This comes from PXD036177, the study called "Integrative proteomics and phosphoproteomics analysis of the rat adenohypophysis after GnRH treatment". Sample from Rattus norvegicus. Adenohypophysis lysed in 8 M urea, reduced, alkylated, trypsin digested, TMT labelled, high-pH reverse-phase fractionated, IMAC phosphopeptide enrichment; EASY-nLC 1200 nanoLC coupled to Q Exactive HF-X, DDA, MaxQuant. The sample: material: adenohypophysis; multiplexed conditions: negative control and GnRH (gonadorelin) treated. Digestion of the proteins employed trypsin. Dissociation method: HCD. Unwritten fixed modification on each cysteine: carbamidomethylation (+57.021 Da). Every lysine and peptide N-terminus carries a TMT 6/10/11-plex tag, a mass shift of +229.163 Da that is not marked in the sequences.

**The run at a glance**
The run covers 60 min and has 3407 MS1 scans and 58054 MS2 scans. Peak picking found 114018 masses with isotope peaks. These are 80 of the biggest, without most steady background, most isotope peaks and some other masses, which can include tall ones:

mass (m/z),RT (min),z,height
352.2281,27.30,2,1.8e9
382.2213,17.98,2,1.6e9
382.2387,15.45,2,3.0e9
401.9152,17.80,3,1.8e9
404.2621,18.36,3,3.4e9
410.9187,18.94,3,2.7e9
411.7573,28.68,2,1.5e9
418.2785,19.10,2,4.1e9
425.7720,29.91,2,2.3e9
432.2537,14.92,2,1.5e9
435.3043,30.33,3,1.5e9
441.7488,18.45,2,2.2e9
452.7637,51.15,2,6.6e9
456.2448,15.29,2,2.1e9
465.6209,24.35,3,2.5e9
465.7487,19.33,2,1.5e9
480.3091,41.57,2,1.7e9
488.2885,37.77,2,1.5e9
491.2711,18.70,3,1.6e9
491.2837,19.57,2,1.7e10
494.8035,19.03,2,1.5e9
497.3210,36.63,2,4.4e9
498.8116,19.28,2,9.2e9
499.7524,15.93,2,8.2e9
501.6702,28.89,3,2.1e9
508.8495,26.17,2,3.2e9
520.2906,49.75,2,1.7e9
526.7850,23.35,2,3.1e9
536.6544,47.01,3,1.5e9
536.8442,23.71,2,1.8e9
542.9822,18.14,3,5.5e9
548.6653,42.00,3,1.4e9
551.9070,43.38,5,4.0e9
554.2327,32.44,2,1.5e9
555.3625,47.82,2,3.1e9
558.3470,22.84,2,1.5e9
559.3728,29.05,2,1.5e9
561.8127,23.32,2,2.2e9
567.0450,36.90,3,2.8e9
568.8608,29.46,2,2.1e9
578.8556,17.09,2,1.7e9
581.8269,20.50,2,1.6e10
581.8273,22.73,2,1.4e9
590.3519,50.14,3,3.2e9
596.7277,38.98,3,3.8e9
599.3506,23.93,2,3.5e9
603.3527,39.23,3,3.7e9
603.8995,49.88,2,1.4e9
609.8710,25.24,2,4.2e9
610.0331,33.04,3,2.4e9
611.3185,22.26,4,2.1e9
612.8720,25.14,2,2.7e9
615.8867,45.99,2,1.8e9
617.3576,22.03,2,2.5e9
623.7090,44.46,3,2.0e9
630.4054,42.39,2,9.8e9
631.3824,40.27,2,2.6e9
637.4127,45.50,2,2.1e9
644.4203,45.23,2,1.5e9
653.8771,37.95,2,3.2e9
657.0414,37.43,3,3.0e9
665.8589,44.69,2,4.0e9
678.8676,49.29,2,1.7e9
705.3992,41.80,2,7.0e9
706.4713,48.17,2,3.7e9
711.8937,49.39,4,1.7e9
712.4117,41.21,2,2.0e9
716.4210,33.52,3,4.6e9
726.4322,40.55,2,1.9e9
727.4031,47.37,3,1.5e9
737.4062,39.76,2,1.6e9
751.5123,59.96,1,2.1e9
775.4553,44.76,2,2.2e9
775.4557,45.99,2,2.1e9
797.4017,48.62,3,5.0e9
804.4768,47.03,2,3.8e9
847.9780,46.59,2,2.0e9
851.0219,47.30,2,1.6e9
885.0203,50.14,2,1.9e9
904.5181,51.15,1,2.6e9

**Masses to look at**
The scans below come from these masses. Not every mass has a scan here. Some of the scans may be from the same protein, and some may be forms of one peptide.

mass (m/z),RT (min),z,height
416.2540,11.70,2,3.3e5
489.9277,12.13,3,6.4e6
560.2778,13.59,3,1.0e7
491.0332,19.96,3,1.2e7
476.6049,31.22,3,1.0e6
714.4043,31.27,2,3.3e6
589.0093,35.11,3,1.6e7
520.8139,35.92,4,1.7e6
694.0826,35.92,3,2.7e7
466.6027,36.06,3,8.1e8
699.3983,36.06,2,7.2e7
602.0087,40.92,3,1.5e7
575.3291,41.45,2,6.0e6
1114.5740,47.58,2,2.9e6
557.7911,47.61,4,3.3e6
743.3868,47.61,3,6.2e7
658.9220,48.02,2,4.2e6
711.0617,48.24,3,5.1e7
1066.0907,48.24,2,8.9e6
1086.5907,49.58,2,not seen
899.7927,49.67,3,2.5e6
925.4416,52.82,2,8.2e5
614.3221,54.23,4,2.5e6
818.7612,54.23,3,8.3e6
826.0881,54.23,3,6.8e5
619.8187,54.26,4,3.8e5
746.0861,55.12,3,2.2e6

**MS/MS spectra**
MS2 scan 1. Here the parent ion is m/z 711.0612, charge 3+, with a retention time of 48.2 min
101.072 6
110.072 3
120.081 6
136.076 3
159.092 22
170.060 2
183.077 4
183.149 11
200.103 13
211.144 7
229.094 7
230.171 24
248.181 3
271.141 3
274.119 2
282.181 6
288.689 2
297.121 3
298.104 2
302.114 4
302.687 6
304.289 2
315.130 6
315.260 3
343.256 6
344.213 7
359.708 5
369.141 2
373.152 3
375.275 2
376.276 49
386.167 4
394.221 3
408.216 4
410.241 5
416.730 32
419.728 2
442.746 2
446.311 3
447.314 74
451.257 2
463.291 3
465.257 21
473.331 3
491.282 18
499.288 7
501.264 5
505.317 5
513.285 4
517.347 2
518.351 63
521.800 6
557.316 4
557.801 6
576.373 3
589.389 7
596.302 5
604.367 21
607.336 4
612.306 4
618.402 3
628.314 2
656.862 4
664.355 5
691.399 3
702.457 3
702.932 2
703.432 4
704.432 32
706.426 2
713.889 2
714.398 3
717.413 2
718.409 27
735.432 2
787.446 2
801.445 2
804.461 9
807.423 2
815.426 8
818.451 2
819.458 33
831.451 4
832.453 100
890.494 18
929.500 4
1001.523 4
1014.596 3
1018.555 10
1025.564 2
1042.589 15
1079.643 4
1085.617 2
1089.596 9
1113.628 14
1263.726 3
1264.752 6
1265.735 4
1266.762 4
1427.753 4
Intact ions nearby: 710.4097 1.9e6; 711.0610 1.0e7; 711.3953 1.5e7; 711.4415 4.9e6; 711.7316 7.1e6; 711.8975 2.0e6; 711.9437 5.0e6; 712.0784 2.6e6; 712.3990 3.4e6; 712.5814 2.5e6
Peptide candidates:
1. NFINNPLAQADWAAK: 99%
Source protein: a variant or close relative of Myosin-9 (Myh9, Q62812)
Assigned peaks:
- 101.072: imm Q
- 120.081: imm F
- 159.092: imm W
- 183.149: PL-CO internal
- 200.103: AQ internal
- 211.144: PL internal
- 229.094: NN internal
- 230.171: cleaved tag
- 271.141: AQA internal
- 274.119: DW-CO internal
- 282.181: PLA internal
- 302.114: DW internal
- 315.130: QAD internal
- 344.213: b1
- 373.152: ADW internal
- 376.276: y1
- 386.167: AQAD internal
- 410.241: PLAQ internal
- 447.314: y2
- 463.291: a2
- 491.282: b2
- 501.264: y7-NH3++
- 518.351: y3
- 576.373: a3
- 596.302: PLAQAD internal
- 604.367: b3
- 704.432: y4
- 718.409: b4
- 801.445: y5-H2O
- 804.461: a5
- 815.426: b5-NH3
- 819.458: y5
- 832.453: b5
- 890.494: y6
- 929.500: b6
- 1001.523: y7-NH3
- 1014.596: a7
- 1018.555: y7
- 1025.564: b7-NH3
- 1042.589: b7
- 1089.596: y8
- 1113.628: b8
- 1427.753: b11

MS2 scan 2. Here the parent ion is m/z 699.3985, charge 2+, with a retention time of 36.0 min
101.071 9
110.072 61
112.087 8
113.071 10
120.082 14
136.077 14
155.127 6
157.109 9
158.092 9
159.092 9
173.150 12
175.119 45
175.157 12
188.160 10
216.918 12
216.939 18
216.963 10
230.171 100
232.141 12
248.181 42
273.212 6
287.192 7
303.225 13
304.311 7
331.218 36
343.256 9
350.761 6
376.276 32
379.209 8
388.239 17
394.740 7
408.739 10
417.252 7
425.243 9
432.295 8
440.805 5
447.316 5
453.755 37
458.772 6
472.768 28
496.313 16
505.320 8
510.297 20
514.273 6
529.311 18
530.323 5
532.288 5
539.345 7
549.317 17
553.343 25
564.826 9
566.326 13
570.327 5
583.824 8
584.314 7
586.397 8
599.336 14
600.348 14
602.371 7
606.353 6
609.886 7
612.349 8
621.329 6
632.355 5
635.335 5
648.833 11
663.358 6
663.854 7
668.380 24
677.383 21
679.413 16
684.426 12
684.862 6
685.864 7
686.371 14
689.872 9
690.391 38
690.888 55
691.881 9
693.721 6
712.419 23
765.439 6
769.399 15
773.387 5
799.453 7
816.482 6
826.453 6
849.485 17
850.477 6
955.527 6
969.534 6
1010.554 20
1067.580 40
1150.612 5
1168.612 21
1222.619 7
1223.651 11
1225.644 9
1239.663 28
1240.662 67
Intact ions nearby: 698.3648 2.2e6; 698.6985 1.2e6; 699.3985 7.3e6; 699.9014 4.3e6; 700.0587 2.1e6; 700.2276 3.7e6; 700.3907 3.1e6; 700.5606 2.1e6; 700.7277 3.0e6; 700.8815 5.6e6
Peptide candidates:
1. TGPNLHGLFGR: 99%
Source protein: Cytochrome c, somatic (Cycs, P62898)
Assigned peaks:
- 110.072: imm H
- 112.087: imm R-NH3
- 120.082: imm F
- 157.109: y1-H2O
- 158.092: y1-NH3
- 175.119: y1
- 230.171: cleaved tag
- 232.141: y2
- 303.225: a1
- 331.218: b1
- 379.209: y3
- 388.239: b2
- 425.243: b6++
- 453.755: b7++
- 510.297: b8++
- 532.288: y5-NH3
- 549.317: y5
- 583.824: b9++
- 599.336: b4
- 612.349: b10++
- 632.355: PNLHGL internal
- 684.426: a5
- 686.371: y6
- 690.391: precursor-H2O++
- 690.888: precursor-NH3++
- 712.419: b5
- 799.453: y7
- 849.485: b6
- 1010.554: y9
- 1067.580: y10

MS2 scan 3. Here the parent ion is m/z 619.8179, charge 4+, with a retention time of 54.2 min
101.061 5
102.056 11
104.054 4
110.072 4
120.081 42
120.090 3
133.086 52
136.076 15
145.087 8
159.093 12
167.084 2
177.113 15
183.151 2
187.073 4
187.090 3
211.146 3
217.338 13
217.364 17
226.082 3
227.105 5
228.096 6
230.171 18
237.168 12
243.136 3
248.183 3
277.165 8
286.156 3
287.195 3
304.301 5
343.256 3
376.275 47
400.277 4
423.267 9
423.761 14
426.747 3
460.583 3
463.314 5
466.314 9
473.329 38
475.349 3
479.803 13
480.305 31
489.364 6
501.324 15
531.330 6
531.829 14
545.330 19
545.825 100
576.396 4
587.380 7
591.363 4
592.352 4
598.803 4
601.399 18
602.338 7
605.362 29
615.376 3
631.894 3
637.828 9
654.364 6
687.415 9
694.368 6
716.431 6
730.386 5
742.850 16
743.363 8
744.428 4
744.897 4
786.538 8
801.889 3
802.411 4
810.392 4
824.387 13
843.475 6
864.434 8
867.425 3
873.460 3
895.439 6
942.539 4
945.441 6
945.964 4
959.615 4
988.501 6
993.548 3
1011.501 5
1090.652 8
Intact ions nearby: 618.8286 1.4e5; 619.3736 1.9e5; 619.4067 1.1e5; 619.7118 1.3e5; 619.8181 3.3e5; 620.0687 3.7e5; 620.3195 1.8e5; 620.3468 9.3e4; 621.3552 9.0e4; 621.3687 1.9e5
Peptide candidates:
1. GITWGEDTLMEYLENPK plus a sodium ion in place of a proton (+21.982 Da), site not determined: 90%
Source protein: Cytochrome c, somatic (Cycs, P62898)
Assigned peaks:
- 102.056: imm E
- 104.054: imm M
- 136.076: imm Y
- 159.093: imm W
- 230.171: cleaved tag
- 237.168: y2++
- 287.195: b1
- 376.275: y1
- 400.277: b2
- 473.329: y2
- 501.324: b3
- 587.380: y3
- 637.828: y8++
- 687.415: b4
- 694.368: y9++
- 716.431: y4
- 744.428: b5
- 744.897: y10++
- 802.411: y11++
- 873.460: b6
- 895.439: y13++
- 988.501: b7

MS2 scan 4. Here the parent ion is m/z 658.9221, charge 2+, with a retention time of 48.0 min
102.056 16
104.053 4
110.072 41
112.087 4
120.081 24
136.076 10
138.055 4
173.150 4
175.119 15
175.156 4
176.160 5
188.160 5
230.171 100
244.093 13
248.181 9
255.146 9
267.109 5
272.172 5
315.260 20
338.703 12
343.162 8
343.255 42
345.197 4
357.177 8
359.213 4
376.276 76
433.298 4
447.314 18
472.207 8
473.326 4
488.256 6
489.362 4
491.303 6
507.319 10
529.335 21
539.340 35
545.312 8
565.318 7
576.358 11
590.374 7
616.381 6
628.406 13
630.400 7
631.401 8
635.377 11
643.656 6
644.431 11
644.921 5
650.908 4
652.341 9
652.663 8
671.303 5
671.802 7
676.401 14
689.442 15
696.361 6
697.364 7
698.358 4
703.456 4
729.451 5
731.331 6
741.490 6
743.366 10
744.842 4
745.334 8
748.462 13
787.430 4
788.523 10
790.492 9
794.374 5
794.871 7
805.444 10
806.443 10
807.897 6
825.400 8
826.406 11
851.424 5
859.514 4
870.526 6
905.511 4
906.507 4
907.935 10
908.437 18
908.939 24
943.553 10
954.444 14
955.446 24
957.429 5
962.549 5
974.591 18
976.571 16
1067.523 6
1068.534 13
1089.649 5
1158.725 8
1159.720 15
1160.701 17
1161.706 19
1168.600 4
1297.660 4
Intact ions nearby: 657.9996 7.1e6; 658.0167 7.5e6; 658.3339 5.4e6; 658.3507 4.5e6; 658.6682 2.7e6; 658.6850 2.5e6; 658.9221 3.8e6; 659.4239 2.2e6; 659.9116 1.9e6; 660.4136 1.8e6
Peptide candidates:
1. LWVIEAK: 99%
Source protein: Disabled homolog 2-interacting protein (Dab2ip, Q6P730)
Assigned peaks:
- 102.056: imm E
- 230.171: cleaved tag
- 315.260: a1
- 343.255: b1
- 376.276: y1
- 447.314: y2
- 529.335: b2
- 576.358: y3
- 628.406: b3
- 689.442: y4
- 741.490: b4
- 870.526: b5
- 974.591: y6

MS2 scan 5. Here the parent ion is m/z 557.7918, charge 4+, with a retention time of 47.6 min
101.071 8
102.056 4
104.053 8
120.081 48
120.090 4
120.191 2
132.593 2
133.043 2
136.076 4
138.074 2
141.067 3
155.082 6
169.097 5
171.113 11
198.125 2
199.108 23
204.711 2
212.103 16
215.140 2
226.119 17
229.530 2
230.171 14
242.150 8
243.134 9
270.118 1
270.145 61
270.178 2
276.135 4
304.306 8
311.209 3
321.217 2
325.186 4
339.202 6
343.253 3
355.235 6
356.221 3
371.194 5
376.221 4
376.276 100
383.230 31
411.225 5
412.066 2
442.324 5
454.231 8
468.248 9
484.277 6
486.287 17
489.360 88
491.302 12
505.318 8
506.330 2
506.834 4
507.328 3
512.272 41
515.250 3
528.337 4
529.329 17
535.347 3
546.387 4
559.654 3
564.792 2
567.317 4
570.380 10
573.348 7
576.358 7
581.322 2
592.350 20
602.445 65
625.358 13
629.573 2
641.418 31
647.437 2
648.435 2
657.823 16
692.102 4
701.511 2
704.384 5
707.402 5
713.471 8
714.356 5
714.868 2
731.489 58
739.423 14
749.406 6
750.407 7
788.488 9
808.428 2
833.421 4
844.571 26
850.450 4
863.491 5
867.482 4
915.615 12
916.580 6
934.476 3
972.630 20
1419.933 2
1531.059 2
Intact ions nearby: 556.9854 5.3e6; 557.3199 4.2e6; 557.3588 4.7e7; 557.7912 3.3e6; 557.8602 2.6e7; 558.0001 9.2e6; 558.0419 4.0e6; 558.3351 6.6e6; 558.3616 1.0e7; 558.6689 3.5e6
Peptide candidates:
1. LTEMETMQSQLMAEK: 90%
Source protein: Myosin-9 (Myh9, Q62812)
Assigned peaks:
- 101.071: imm Q
- 102.056: imm E
- 104.053: imm M
- 230.171: cleaved tag
- 343.253: b1
- 376.276: y1
- 505.318: y2
- 573.348: b3
- 576.358: y3
- 704.384: b4
- 707.402: y4
- 833.421: b5
- 934.476: b6

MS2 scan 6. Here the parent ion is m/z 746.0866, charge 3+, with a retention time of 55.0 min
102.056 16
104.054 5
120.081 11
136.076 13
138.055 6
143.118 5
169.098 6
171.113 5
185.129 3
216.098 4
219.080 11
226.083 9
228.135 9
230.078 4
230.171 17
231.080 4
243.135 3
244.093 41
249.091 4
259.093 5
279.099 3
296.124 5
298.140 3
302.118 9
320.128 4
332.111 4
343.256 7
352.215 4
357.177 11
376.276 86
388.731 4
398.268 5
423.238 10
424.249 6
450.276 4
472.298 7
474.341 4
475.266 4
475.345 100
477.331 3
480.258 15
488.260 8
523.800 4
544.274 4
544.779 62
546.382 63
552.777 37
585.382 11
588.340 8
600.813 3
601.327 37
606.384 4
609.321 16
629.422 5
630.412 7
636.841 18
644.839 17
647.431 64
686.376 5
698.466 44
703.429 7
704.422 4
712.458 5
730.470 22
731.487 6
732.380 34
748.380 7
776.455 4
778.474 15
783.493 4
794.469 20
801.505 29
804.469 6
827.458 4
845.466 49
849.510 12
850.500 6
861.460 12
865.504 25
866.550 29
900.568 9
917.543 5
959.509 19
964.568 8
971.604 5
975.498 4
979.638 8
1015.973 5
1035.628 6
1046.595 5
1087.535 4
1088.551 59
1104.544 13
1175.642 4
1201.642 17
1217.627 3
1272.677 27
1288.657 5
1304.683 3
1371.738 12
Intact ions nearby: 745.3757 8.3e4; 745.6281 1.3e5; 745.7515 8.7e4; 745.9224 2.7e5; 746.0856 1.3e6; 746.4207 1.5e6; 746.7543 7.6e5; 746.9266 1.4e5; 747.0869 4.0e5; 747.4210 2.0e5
Peptide candidates:
1. LEEMINELAVAM[Oxidation]TAVK: 99%
Source protein: Transmembrane emp24 domain-containing protein 2 (Tmed2, Q63524)
Assigned peaks:
- 102.056: imm E
- 104.054: imm M
- 143.118: AV-CO internal
- 171.113: AV internal
- 185.129: LA internal
- 216.098: NE-CO internal
- 219.080: AM[Oxidation] internal
- 226.083: NE-H2O internal
- 228.135: IN internal
- 230.171: cleaved tag
- 231.080: M[Oxidation]T-H2O internal
- 243.135: EL internal
- 244.093: NE internal
- 249.091: M[Oxidation]T internal
- 259.093: EE internal
- 302.118: AM[Oxidation]T-H2O internal
- 320.128: AM[Oxidation]T internal
- 343.256: b1
- 357.177: INE internal
- 376.276: y1
- 388.731: y5-H2O++
- 424.249: y6-H2O++
- 472.298: b2
- 475.345: y2
- 546.382: y3
- 629.422: y4-H2O
- 630.412: y4-NH3
- 647.431: y4
- 730.470: y5-CH4SO
- 732.380: b4
- 776.455: y5-H2O
- 794.469: y5
- 801.505: y6-CH4SO
- 827.458: b5-H2O
- 845.466: b5
- 865.504: y6
- 900.568: y7-CH4SO
- 959.509: b6
- 964.568: y7
- 1088.551: b7
- 1201.642: b8
- 1272.677: b9
- 1371.738: b10

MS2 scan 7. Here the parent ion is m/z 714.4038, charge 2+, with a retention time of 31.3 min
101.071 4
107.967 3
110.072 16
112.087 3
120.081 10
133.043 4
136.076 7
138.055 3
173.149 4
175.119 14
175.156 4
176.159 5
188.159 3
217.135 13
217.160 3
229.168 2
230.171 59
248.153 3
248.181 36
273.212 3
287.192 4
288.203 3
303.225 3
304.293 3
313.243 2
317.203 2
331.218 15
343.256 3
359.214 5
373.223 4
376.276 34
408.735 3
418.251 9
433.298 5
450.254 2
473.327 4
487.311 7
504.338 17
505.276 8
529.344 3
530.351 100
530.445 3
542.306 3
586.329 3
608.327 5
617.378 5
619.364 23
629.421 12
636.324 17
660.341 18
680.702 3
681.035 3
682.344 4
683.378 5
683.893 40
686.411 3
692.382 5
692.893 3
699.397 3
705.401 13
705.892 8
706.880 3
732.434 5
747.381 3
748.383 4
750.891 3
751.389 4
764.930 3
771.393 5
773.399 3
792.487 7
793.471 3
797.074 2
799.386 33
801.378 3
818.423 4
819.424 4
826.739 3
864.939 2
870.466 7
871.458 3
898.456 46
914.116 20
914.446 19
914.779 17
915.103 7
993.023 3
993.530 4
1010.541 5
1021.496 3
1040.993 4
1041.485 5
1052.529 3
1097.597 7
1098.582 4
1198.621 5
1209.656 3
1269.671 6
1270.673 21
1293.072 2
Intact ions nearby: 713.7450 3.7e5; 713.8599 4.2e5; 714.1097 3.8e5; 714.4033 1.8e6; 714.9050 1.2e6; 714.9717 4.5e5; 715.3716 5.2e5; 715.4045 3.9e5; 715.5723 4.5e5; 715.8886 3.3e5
Peptide candidates:
1. TSSMYVPGK: 99%
Source protein: Prefoldin subunit 5 (Pfdn5_predicted, A6KCU4)
Assigned peaks:
- 136.076: imm Y
- 230.171: cleaved tag
- 303.225: a1
- 331.218: b1
- 376.276: y1
- 418.251: b2
- 433.298: y2
- 530.351: y3
- 608.327: a4
- 629.421: y4
- 636.324: b4
- 705.401: precursor-H2O++
- 705.892: precursor-NH3++
- 771.393: a5
- 792.487: y5
- 799.386: b5
- 870.466: a6
- 898.456: b6
- 993.530: y7-NH3
- 1052.529: b8
- 1097.597: y8

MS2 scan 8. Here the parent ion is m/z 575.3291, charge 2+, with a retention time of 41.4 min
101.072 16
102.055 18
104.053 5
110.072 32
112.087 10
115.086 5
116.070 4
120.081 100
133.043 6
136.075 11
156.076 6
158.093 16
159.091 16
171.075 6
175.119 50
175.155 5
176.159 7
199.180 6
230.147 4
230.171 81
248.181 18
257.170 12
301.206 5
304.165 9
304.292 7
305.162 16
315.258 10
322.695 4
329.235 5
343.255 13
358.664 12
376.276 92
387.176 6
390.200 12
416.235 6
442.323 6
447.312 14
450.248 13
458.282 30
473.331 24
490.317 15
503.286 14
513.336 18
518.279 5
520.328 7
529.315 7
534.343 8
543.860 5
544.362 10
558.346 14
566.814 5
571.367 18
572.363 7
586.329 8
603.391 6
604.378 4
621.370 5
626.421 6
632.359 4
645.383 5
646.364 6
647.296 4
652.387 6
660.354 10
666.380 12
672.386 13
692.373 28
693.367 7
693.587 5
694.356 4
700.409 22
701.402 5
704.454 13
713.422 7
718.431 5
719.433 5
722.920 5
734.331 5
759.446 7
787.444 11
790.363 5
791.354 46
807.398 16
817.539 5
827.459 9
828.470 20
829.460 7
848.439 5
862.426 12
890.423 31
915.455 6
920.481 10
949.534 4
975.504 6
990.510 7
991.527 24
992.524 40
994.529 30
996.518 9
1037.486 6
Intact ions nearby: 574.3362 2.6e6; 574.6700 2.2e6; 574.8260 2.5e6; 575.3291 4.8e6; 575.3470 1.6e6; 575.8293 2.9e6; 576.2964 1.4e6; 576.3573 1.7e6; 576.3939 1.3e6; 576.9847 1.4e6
Peptide candidates:
1. IDLEQFR: 75%
2. IDIEQFR: 20%
Mass alone cannot separate the I and L versions.
Source protein: GTP-binding protein Rit2 (Rit2, Q5BJQ5)
Assigned peaks, taking the likeliest candidate:
- 101.072: imm Q
- 102.055: imm E
- 112.087: imm R-NH3
- 120.081: imm F
- 158.093: y1-NH3
- 175.119: y1
- 230.171: cleaved tag
- 305.162: y2-NH3
- 315.258: a1
- 343.255: b1
- 450.248: y3
- 458.282: b2
- 566.814: precursor-NH3++
- 571.367: b3
- 692.373: y5
- 700.409: b4
- 807.398: y6
- 828.470: b5

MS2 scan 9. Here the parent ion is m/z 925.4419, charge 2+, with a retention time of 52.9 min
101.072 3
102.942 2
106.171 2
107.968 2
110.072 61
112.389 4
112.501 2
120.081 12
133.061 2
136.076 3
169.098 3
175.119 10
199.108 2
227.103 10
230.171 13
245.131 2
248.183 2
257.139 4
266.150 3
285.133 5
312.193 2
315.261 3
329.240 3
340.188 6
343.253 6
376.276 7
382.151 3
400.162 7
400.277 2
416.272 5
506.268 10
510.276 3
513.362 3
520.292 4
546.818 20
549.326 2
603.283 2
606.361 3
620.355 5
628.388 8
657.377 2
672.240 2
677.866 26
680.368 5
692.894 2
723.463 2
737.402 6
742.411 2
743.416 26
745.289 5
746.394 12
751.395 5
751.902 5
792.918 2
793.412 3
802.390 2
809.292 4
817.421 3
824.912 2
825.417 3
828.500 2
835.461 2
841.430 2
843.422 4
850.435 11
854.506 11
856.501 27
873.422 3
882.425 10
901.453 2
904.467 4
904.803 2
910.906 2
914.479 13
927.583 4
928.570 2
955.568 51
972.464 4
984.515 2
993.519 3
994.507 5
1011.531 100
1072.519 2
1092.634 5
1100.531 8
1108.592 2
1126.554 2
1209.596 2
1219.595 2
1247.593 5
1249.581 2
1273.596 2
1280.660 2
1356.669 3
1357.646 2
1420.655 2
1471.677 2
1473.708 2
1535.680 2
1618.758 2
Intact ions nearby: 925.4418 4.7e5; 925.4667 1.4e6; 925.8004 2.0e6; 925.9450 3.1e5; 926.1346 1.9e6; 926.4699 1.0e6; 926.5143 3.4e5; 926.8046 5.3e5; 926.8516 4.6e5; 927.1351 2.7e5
Peptide candidates:
1. ATFMYEQFPELMN: 60%
Source protein: Clathrin interactor 1 (Clint1, A0A0G2JW94), if the peptide is right
Assigned peaks:
- 101.072: imm Q
- 120.081: imm F
- 133.061: y1
- 136.076: imm Y
- 230.171: cleaved tag
- 549.326: b3
- 603.283: y5
- 680.368: b4
- 825.417: b5-H2O
- 843.422: b5
- 972.464: b6
- 1100.531: b7
- 1247.593: b8
- 1473.708: b10

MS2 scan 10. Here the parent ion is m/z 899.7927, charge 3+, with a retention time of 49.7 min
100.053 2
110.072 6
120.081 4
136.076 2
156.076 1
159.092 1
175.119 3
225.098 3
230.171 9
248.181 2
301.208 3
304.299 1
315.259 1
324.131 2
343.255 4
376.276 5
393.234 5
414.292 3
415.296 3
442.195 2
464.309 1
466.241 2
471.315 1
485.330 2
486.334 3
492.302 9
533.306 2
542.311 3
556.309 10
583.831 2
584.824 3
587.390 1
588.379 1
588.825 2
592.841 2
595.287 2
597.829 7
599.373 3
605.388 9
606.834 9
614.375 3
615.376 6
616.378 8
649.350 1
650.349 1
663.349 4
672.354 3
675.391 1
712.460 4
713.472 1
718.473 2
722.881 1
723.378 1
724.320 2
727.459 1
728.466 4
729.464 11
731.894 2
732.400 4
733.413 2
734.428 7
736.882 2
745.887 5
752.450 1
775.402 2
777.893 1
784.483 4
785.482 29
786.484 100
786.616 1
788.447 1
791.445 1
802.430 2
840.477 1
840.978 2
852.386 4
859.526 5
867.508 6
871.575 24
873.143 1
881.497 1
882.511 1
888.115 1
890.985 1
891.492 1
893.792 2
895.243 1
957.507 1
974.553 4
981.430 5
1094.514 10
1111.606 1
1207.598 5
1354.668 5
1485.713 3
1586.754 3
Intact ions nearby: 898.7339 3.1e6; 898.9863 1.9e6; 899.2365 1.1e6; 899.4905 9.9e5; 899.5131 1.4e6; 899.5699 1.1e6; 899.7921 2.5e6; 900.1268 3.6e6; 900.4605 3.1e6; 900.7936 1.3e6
Peptide candidates:
1. LQQLFN[Deamidated]HTMFILEQEEYQR: 99%
Source protein: Myosin-9 (Myh9, Q62812) (or a close relative)
Assigned peaks:
- 110.072: imm H
- 120.081: imm F
- 136.076: imm Y
- 175.119: y1
- 230.171: cleaved tag
- 315.259: a1
- 343.255: b1
- 466.241: y3
- 471.315: b2
- 556.309: b7++
- 595.287: y4
- 597.829: b8-H2O++
- 599.373: b3
- 606.834: b8++
- 663.349: b9-H2O++
- 672.354: b9++
- 712.460: b4
- 736.882: b10-H2O++
- 745.887: b10++
- 802.430: b11++
- 852.386: y6
- 859.526: b5
- 893.792: precursor-H2O+++
- 974.553: b6
- 981.430: y7
- 1094.514: y8
- 1111.606: b7
- 1207.598: y9
- 1354.668: y10
- 1485.713: y11
- 1586.754: y12

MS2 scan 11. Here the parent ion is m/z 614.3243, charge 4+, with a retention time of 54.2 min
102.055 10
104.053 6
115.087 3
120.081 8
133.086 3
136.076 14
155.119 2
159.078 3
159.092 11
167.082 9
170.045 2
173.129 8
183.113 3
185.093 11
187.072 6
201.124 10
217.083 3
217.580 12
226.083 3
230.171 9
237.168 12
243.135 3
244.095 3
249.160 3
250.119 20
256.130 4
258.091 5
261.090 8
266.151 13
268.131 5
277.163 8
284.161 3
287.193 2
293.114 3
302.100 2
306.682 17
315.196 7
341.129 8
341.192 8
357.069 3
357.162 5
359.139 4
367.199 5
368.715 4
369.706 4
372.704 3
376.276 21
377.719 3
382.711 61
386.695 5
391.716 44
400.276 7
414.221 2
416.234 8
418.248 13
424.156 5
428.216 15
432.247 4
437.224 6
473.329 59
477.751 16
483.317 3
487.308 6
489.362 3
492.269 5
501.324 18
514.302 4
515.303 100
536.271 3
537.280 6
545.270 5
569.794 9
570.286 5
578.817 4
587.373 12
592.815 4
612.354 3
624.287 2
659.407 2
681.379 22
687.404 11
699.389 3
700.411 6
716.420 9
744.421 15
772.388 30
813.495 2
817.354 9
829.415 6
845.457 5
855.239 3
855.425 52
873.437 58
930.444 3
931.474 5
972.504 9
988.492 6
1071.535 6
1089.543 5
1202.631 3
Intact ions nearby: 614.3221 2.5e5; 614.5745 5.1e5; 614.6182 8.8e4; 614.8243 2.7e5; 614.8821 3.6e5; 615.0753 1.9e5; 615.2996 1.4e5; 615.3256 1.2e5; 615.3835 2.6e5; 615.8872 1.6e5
Relative to scan 3, this peptide measures about 21.97 Da lighter. Recurring here: that scan's b4, b5, b7, y1, y2, y2++, y3 and y4.
Peptide candidates:
1. GITWGEDTLMEYLENPK: 99%
Source protein: Cytochrome c, somatic (Cycs, P62898)
Assigned peaks:
- 102.055: imm E
- 104.053: imm M
- 136.076: imm Y
- 159.092: imm W
- 230.171: cleaved tag
- 237.168: y2++
- 287.193: b1
- 302.100: GED internal
- 376.276: y1
- 400.276: b2
- 424.156: MEY internal
- 473.329: y2
- 483.317: b3-H2O
- 501.324: b3
- 587.373: y3
- 659.407: a4
- 687.404: b4
- 699.389: y4-NH3
- 716.420: y4
- 744.421: b5
- 988.492: b7
- 1071.535: b8-H2O
- 1089.543: b8
- 1202.631: b9

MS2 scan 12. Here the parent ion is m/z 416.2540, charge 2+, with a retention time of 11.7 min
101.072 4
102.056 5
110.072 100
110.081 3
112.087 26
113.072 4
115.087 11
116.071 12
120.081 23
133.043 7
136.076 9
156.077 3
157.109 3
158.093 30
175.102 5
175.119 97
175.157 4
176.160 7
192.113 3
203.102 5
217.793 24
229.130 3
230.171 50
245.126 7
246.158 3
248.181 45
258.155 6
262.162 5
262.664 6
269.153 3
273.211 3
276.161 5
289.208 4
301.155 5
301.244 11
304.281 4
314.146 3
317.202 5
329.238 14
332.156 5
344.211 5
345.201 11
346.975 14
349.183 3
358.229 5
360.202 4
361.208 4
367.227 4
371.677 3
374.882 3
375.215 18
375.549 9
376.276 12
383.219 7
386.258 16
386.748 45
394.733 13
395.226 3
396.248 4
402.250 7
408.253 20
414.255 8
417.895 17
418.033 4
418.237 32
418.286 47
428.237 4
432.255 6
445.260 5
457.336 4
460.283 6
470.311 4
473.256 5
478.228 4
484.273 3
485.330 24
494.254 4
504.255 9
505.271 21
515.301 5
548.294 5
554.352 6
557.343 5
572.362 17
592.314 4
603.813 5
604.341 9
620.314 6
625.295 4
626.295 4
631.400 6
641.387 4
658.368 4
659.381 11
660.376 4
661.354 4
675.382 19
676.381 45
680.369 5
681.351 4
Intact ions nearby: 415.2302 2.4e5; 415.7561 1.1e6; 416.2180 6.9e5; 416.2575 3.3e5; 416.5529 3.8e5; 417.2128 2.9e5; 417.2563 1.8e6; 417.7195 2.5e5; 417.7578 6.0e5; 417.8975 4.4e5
Peptide candidates: none found

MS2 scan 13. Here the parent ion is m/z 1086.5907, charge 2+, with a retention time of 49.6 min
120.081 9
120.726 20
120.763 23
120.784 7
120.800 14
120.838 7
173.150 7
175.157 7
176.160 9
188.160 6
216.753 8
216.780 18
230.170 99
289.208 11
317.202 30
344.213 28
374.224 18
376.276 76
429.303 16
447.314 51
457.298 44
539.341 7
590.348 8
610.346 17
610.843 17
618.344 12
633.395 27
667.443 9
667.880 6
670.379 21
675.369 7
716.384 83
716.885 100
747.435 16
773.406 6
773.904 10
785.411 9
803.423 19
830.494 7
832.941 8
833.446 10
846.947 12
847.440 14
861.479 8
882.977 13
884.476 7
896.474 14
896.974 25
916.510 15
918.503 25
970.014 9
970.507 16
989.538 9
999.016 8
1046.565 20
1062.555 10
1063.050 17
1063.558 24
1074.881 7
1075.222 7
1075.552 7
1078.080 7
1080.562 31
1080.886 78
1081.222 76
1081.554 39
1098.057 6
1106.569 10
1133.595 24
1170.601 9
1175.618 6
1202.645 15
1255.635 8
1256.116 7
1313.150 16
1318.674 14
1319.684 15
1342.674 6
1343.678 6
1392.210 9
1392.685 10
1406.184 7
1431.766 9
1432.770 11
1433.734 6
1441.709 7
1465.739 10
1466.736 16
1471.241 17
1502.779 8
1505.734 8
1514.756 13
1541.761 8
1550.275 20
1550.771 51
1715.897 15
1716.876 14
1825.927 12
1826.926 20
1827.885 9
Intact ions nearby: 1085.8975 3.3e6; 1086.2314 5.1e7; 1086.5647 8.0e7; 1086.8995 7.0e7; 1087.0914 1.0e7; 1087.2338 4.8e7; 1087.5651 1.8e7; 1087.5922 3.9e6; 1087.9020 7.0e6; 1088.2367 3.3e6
Peptide candidates:
1. NLPIYSEEIVDMYK: 99%
Source protein: Myosin-9 (Myh9, Q62812)
Assigned peaks:
- 230.170: cleaved tag
- 344.213: b1
- 376.276: y1
- 429.303: a2
- 457.298: b2
- 539.341: y2
- 667.443: b4
- 670.379: y3
- 785.411: y4
- 830.494: b5
- 884.476: y5
- 1046.565: b7
- 1078.080: precursor-NH3++
- 1175.618: b8
- 1255.635: y8
- 1342.674: y9
- 1343.678: y9 iso1
- 1502.779: b11
- 1505.734: y10
- 1715.897: y12
Apparently also in the isolation window: SGPFGQIFRPDNFVFGQSGAGNNWAK, 3+, precursor 1086.23. Ions: b2 374.224, y2 447.314, b4 618.344, y3 633.395, b5 675.369, y4 747.435, b6 803.423, y5 861.479, b7 916.510, y6 918.503, y7 989.538, y9 1133.595, y11 1318.674, b11 1431.766, y12 1465.739, y15 1825.927

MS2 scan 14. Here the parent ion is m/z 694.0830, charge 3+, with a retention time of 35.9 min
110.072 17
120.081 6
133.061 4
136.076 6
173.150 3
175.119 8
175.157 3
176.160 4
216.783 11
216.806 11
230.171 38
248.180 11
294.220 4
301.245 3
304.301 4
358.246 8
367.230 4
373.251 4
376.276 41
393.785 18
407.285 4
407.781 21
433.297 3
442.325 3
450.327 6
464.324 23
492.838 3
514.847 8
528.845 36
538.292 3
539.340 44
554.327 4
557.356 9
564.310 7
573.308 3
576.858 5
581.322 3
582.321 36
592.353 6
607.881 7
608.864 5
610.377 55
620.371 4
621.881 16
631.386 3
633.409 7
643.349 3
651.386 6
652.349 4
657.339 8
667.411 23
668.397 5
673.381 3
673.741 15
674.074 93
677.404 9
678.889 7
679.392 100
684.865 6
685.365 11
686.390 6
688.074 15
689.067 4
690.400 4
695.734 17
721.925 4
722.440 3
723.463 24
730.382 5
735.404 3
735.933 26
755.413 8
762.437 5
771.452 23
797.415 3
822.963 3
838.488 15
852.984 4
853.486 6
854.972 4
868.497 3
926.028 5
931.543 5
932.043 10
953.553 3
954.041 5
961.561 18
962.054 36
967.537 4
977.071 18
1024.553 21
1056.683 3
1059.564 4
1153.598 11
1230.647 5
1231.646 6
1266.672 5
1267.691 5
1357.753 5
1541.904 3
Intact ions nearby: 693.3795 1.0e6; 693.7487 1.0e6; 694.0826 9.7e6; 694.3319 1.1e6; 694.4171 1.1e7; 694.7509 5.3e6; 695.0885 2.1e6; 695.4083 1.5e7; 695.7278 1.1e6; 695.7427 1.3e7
Peptide candidates:
1. KQVLEGEDIAYK: 99%
Source protein: Lamin B2 (Lmnb2, A0A8I5ZMS1)
Assigned peaks:
- 136.076: imm Y
- 230.171: cleaved tag
- 294.220: b1++
- 358.246: b2++
- 376.276: y1
- 407.781: b3++
- 464.324: b4++
- 528.845: b5++
- 539.340: y2
- 557.356: b6++
- 610.377: y3
- 621.881: b7++
- 679.392: b8++
- 688.074: precursor-H2O+++
- 723.463: y4
- 735.933: b9++
- 771.452: b10++
- 838.488: y5
- 852.984: b11++
- 853.486: b11++ iso1
- 967.537: y6
- 1024.553: y7
- 1056.683: b5
- 1153.598: y8
- 1266.672: y9
- 1541.904: b10

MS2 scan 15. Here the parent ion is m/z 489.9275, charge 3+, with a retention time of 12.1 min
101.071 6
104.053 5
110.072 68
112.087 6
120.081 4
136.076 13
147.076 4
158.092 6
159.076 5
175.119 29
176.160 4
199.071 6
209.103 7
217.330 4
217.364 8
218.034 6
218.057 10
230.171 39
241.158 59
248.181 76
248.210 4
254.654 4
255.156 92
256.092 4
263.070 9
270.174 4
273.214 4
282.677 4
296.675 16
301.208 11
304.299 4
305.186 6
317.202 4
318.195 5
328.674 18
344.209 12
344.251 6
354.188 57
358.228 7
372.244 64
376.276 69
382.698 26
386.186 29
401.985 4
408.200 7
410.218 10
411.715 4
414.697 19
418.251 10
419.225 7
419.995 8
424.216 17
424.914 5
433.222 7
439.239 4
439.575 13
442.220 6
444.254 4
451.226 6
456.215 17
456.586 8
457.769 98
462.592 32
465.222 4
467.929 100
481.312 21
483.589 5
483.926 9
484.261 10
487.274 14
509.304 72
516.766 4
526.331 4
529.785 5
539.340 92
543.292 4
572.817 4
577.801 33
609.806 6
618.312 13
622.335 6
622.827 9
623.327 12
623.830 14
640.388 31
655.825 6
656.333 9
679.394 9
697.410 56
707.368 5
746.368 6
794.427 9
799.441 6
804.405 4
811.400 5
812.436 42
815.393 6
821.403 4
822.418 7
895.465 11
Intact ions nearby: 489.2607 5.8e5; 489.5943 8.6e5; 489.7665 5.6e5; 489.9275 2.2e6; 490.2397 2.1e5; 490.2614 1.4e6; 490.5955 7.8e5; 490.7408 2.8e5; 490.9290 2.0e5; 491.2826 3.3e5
Peptide candidates:
1. AAHM[Oxidation]DGTYK: 99%
Source protein: Transmembrane emp24 domain-containing protein 2 (Tmed2, Q63524)
Assigned peaks:
- 104.053: imm M
- 110.072: imm H
- 136.076: imm Y
- 159.076: GT internal
- 209.103: AH internal
- 230.171: cleaved tag
- 255.156: b3++
- 263.070: M[Oxidation]D internal
- 270.174: y2++
- 273.214: a1
- 301.208: b1
- 328.674: b4++
- 344.251: a2
- 372.244: b2
- 376.276: y1
- 386.186: b5++
- 414.697: b6++
- 456.215: b7-H2O++
- 465.222: b7++
- 481.312: a3
- 483.926: precursor-H2O+++
- 484.261: precursor-H2O+++ iso1
- 509.304: b3
- 539.340: y2
- 640.388: y3
- 656.333: b4
- 679.394: y4-H2O
- 697.410: y4
- 707.368: b5-CH4SO
- 794.427: y5-H2O
- 812.436: y5

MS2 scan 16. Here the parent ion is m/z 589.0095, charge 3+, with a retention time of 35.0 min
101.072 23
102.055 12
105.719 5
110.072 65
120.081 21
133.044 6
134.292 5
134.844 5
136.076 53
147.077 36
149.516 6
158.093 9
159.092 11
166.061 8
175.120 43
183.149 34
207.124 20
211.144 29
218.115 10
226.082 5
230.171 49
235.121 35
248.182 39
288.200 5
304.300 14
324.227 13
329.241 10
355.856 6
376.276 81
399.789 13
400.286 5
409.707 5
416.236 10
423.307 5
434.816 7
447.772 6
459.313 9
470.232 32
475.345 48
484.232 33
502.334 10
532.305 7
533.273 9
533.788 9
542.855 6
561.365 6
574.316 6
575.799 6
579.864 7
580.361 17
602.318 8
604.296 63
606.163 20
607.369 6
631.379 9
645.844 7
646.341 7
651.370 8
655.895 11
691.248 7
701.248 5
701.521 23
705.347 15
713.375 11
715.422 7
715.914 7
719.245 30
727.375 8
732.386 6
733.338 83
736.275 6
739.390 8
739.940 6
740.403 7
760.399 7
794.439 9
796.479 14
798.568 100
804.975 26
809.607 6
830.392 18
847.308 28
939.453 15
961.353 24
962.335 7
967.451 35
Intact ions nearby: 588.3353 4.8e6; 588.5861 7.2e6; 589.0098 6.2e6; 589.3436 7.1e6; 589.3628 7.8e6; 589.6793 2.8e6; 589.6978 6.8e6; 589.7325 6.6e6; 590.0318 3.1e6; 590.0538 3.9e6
Peptide candidates:
1. VCDEPHPLLVK: 99%
Source protein: Replication factor C subunit 2 (Rfc2, Q641W4)
Assigned peaks:
- 102.055: imm E
- 110.072: imm H
- 133.044: imm C(cam)
- 230.171: cleaved tag
- 324.227: PLL internal
- 329.241: b1
- 376.276: y1
- 399.789: y5++
- 475.345: y2
- 484.232: b6++
- 604.296: b3
- 645.844: b9++
- 646.341: b9++ iso1
- 701.521: y4
- 705.347: a4
- 733.338: b4
- 798.568: y5
- 830.392: b5
- 939.453: a6
- 967.451: b6

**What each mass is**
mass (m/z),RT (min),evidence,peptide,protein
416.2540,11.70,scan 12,no label,-
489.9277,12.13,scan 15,AAHM[Oxidation]DGTYK,Tmed2
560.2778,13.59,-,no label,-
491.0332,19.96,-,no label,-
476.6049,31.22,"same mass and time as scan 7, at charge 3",TSSMYVPGK,Prefoldin subunit 5 (A6KCU4)
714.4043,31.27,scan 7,TSSMYVPGK,Prefoldin subunit 5 (A6KCU4)
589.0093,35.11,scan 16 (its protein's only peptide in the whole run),VCDEPHPLLVK,Rfc2 (rests on one peptide)
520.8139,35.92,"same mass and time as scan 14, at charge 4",KQVLEGEDIAYK,Lmnb2
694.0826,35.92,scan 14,KQVLEGEDIAYK,Lmnb2
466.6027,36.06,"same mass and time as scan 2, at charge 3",TGPNLHGLFGR,Cycs
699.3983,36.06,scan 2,TGPNLHGLFGR,Cycs
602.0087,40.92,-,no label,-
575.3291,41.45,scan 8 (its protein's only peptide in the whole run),IDLEQFR (I or L uncertain),Rit2 (rests on one peptide)
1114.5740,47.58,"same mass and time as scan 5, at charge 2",LTEMETMQSQLMAEK,Myh9
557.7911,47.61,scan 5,LTEMETMQSQLMAEK,Myh9
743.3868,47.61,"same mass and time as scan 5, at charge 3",LTEMETMQSQLMAEK,Myh9
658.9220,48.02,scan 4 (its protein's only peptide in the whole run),LWVIEAK,Dab2ip (rests on one peptide)
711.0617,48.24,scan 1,NFINNPLAQADWAAK,a variant or close relative of Myh9
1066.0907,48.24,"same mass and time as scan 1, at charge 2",NFINNPLAQADWAAK,a variant or close relative of Myh9
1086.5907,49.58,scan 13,NLPIYSEEIVDMYK,Myh9
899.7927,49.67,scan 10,LQQLFN[Deamidated]HTMFILEQEEYQR,Myh9 (or a close relative)
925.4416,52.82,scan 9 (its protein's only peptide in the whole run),ATFMYEQFPELMN (uncertain),"Clint1, if the peptide is right (rests on one peptide)"
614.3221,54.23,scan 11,GITWGEDTLMEYLENPK,Cycs
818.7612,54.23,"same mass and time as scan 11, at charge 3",GITWGEDTLMEYLENPK,Cycs
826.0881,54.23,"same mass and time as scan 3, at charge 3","GITWGEDTLMEYLENPK plus a sodium ion in place of a proton (+21.982 Da), site not determined",Cycs
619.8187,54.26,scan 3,"GITWGEDTLMEYLENPK plus a sodium ion in place of a proton (+21.982 Da), site not determined",Cycs
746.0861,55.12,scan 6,LEEMINELAVAM[Oxidation]TAVK,Tmed2

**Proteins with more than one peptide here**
- Scans 1, 5, 10 and 13: 4 peptides of Myosin-9 (Myh9, Q62812) or of its close relatives.
- Scans 2, 3 and 11: 2 peptides of Cytochrome c, somatic (Cycs, P62898). These scans cover residues 29-39 and 57-73 of its 105 residues.
- Scans 6 and 15: 2 peptides of Transmembrane emp24 domain-containing protein 2 (Tmed2, Q63524). These scans cover residues 83-91 and 130-145 of its 201 residues.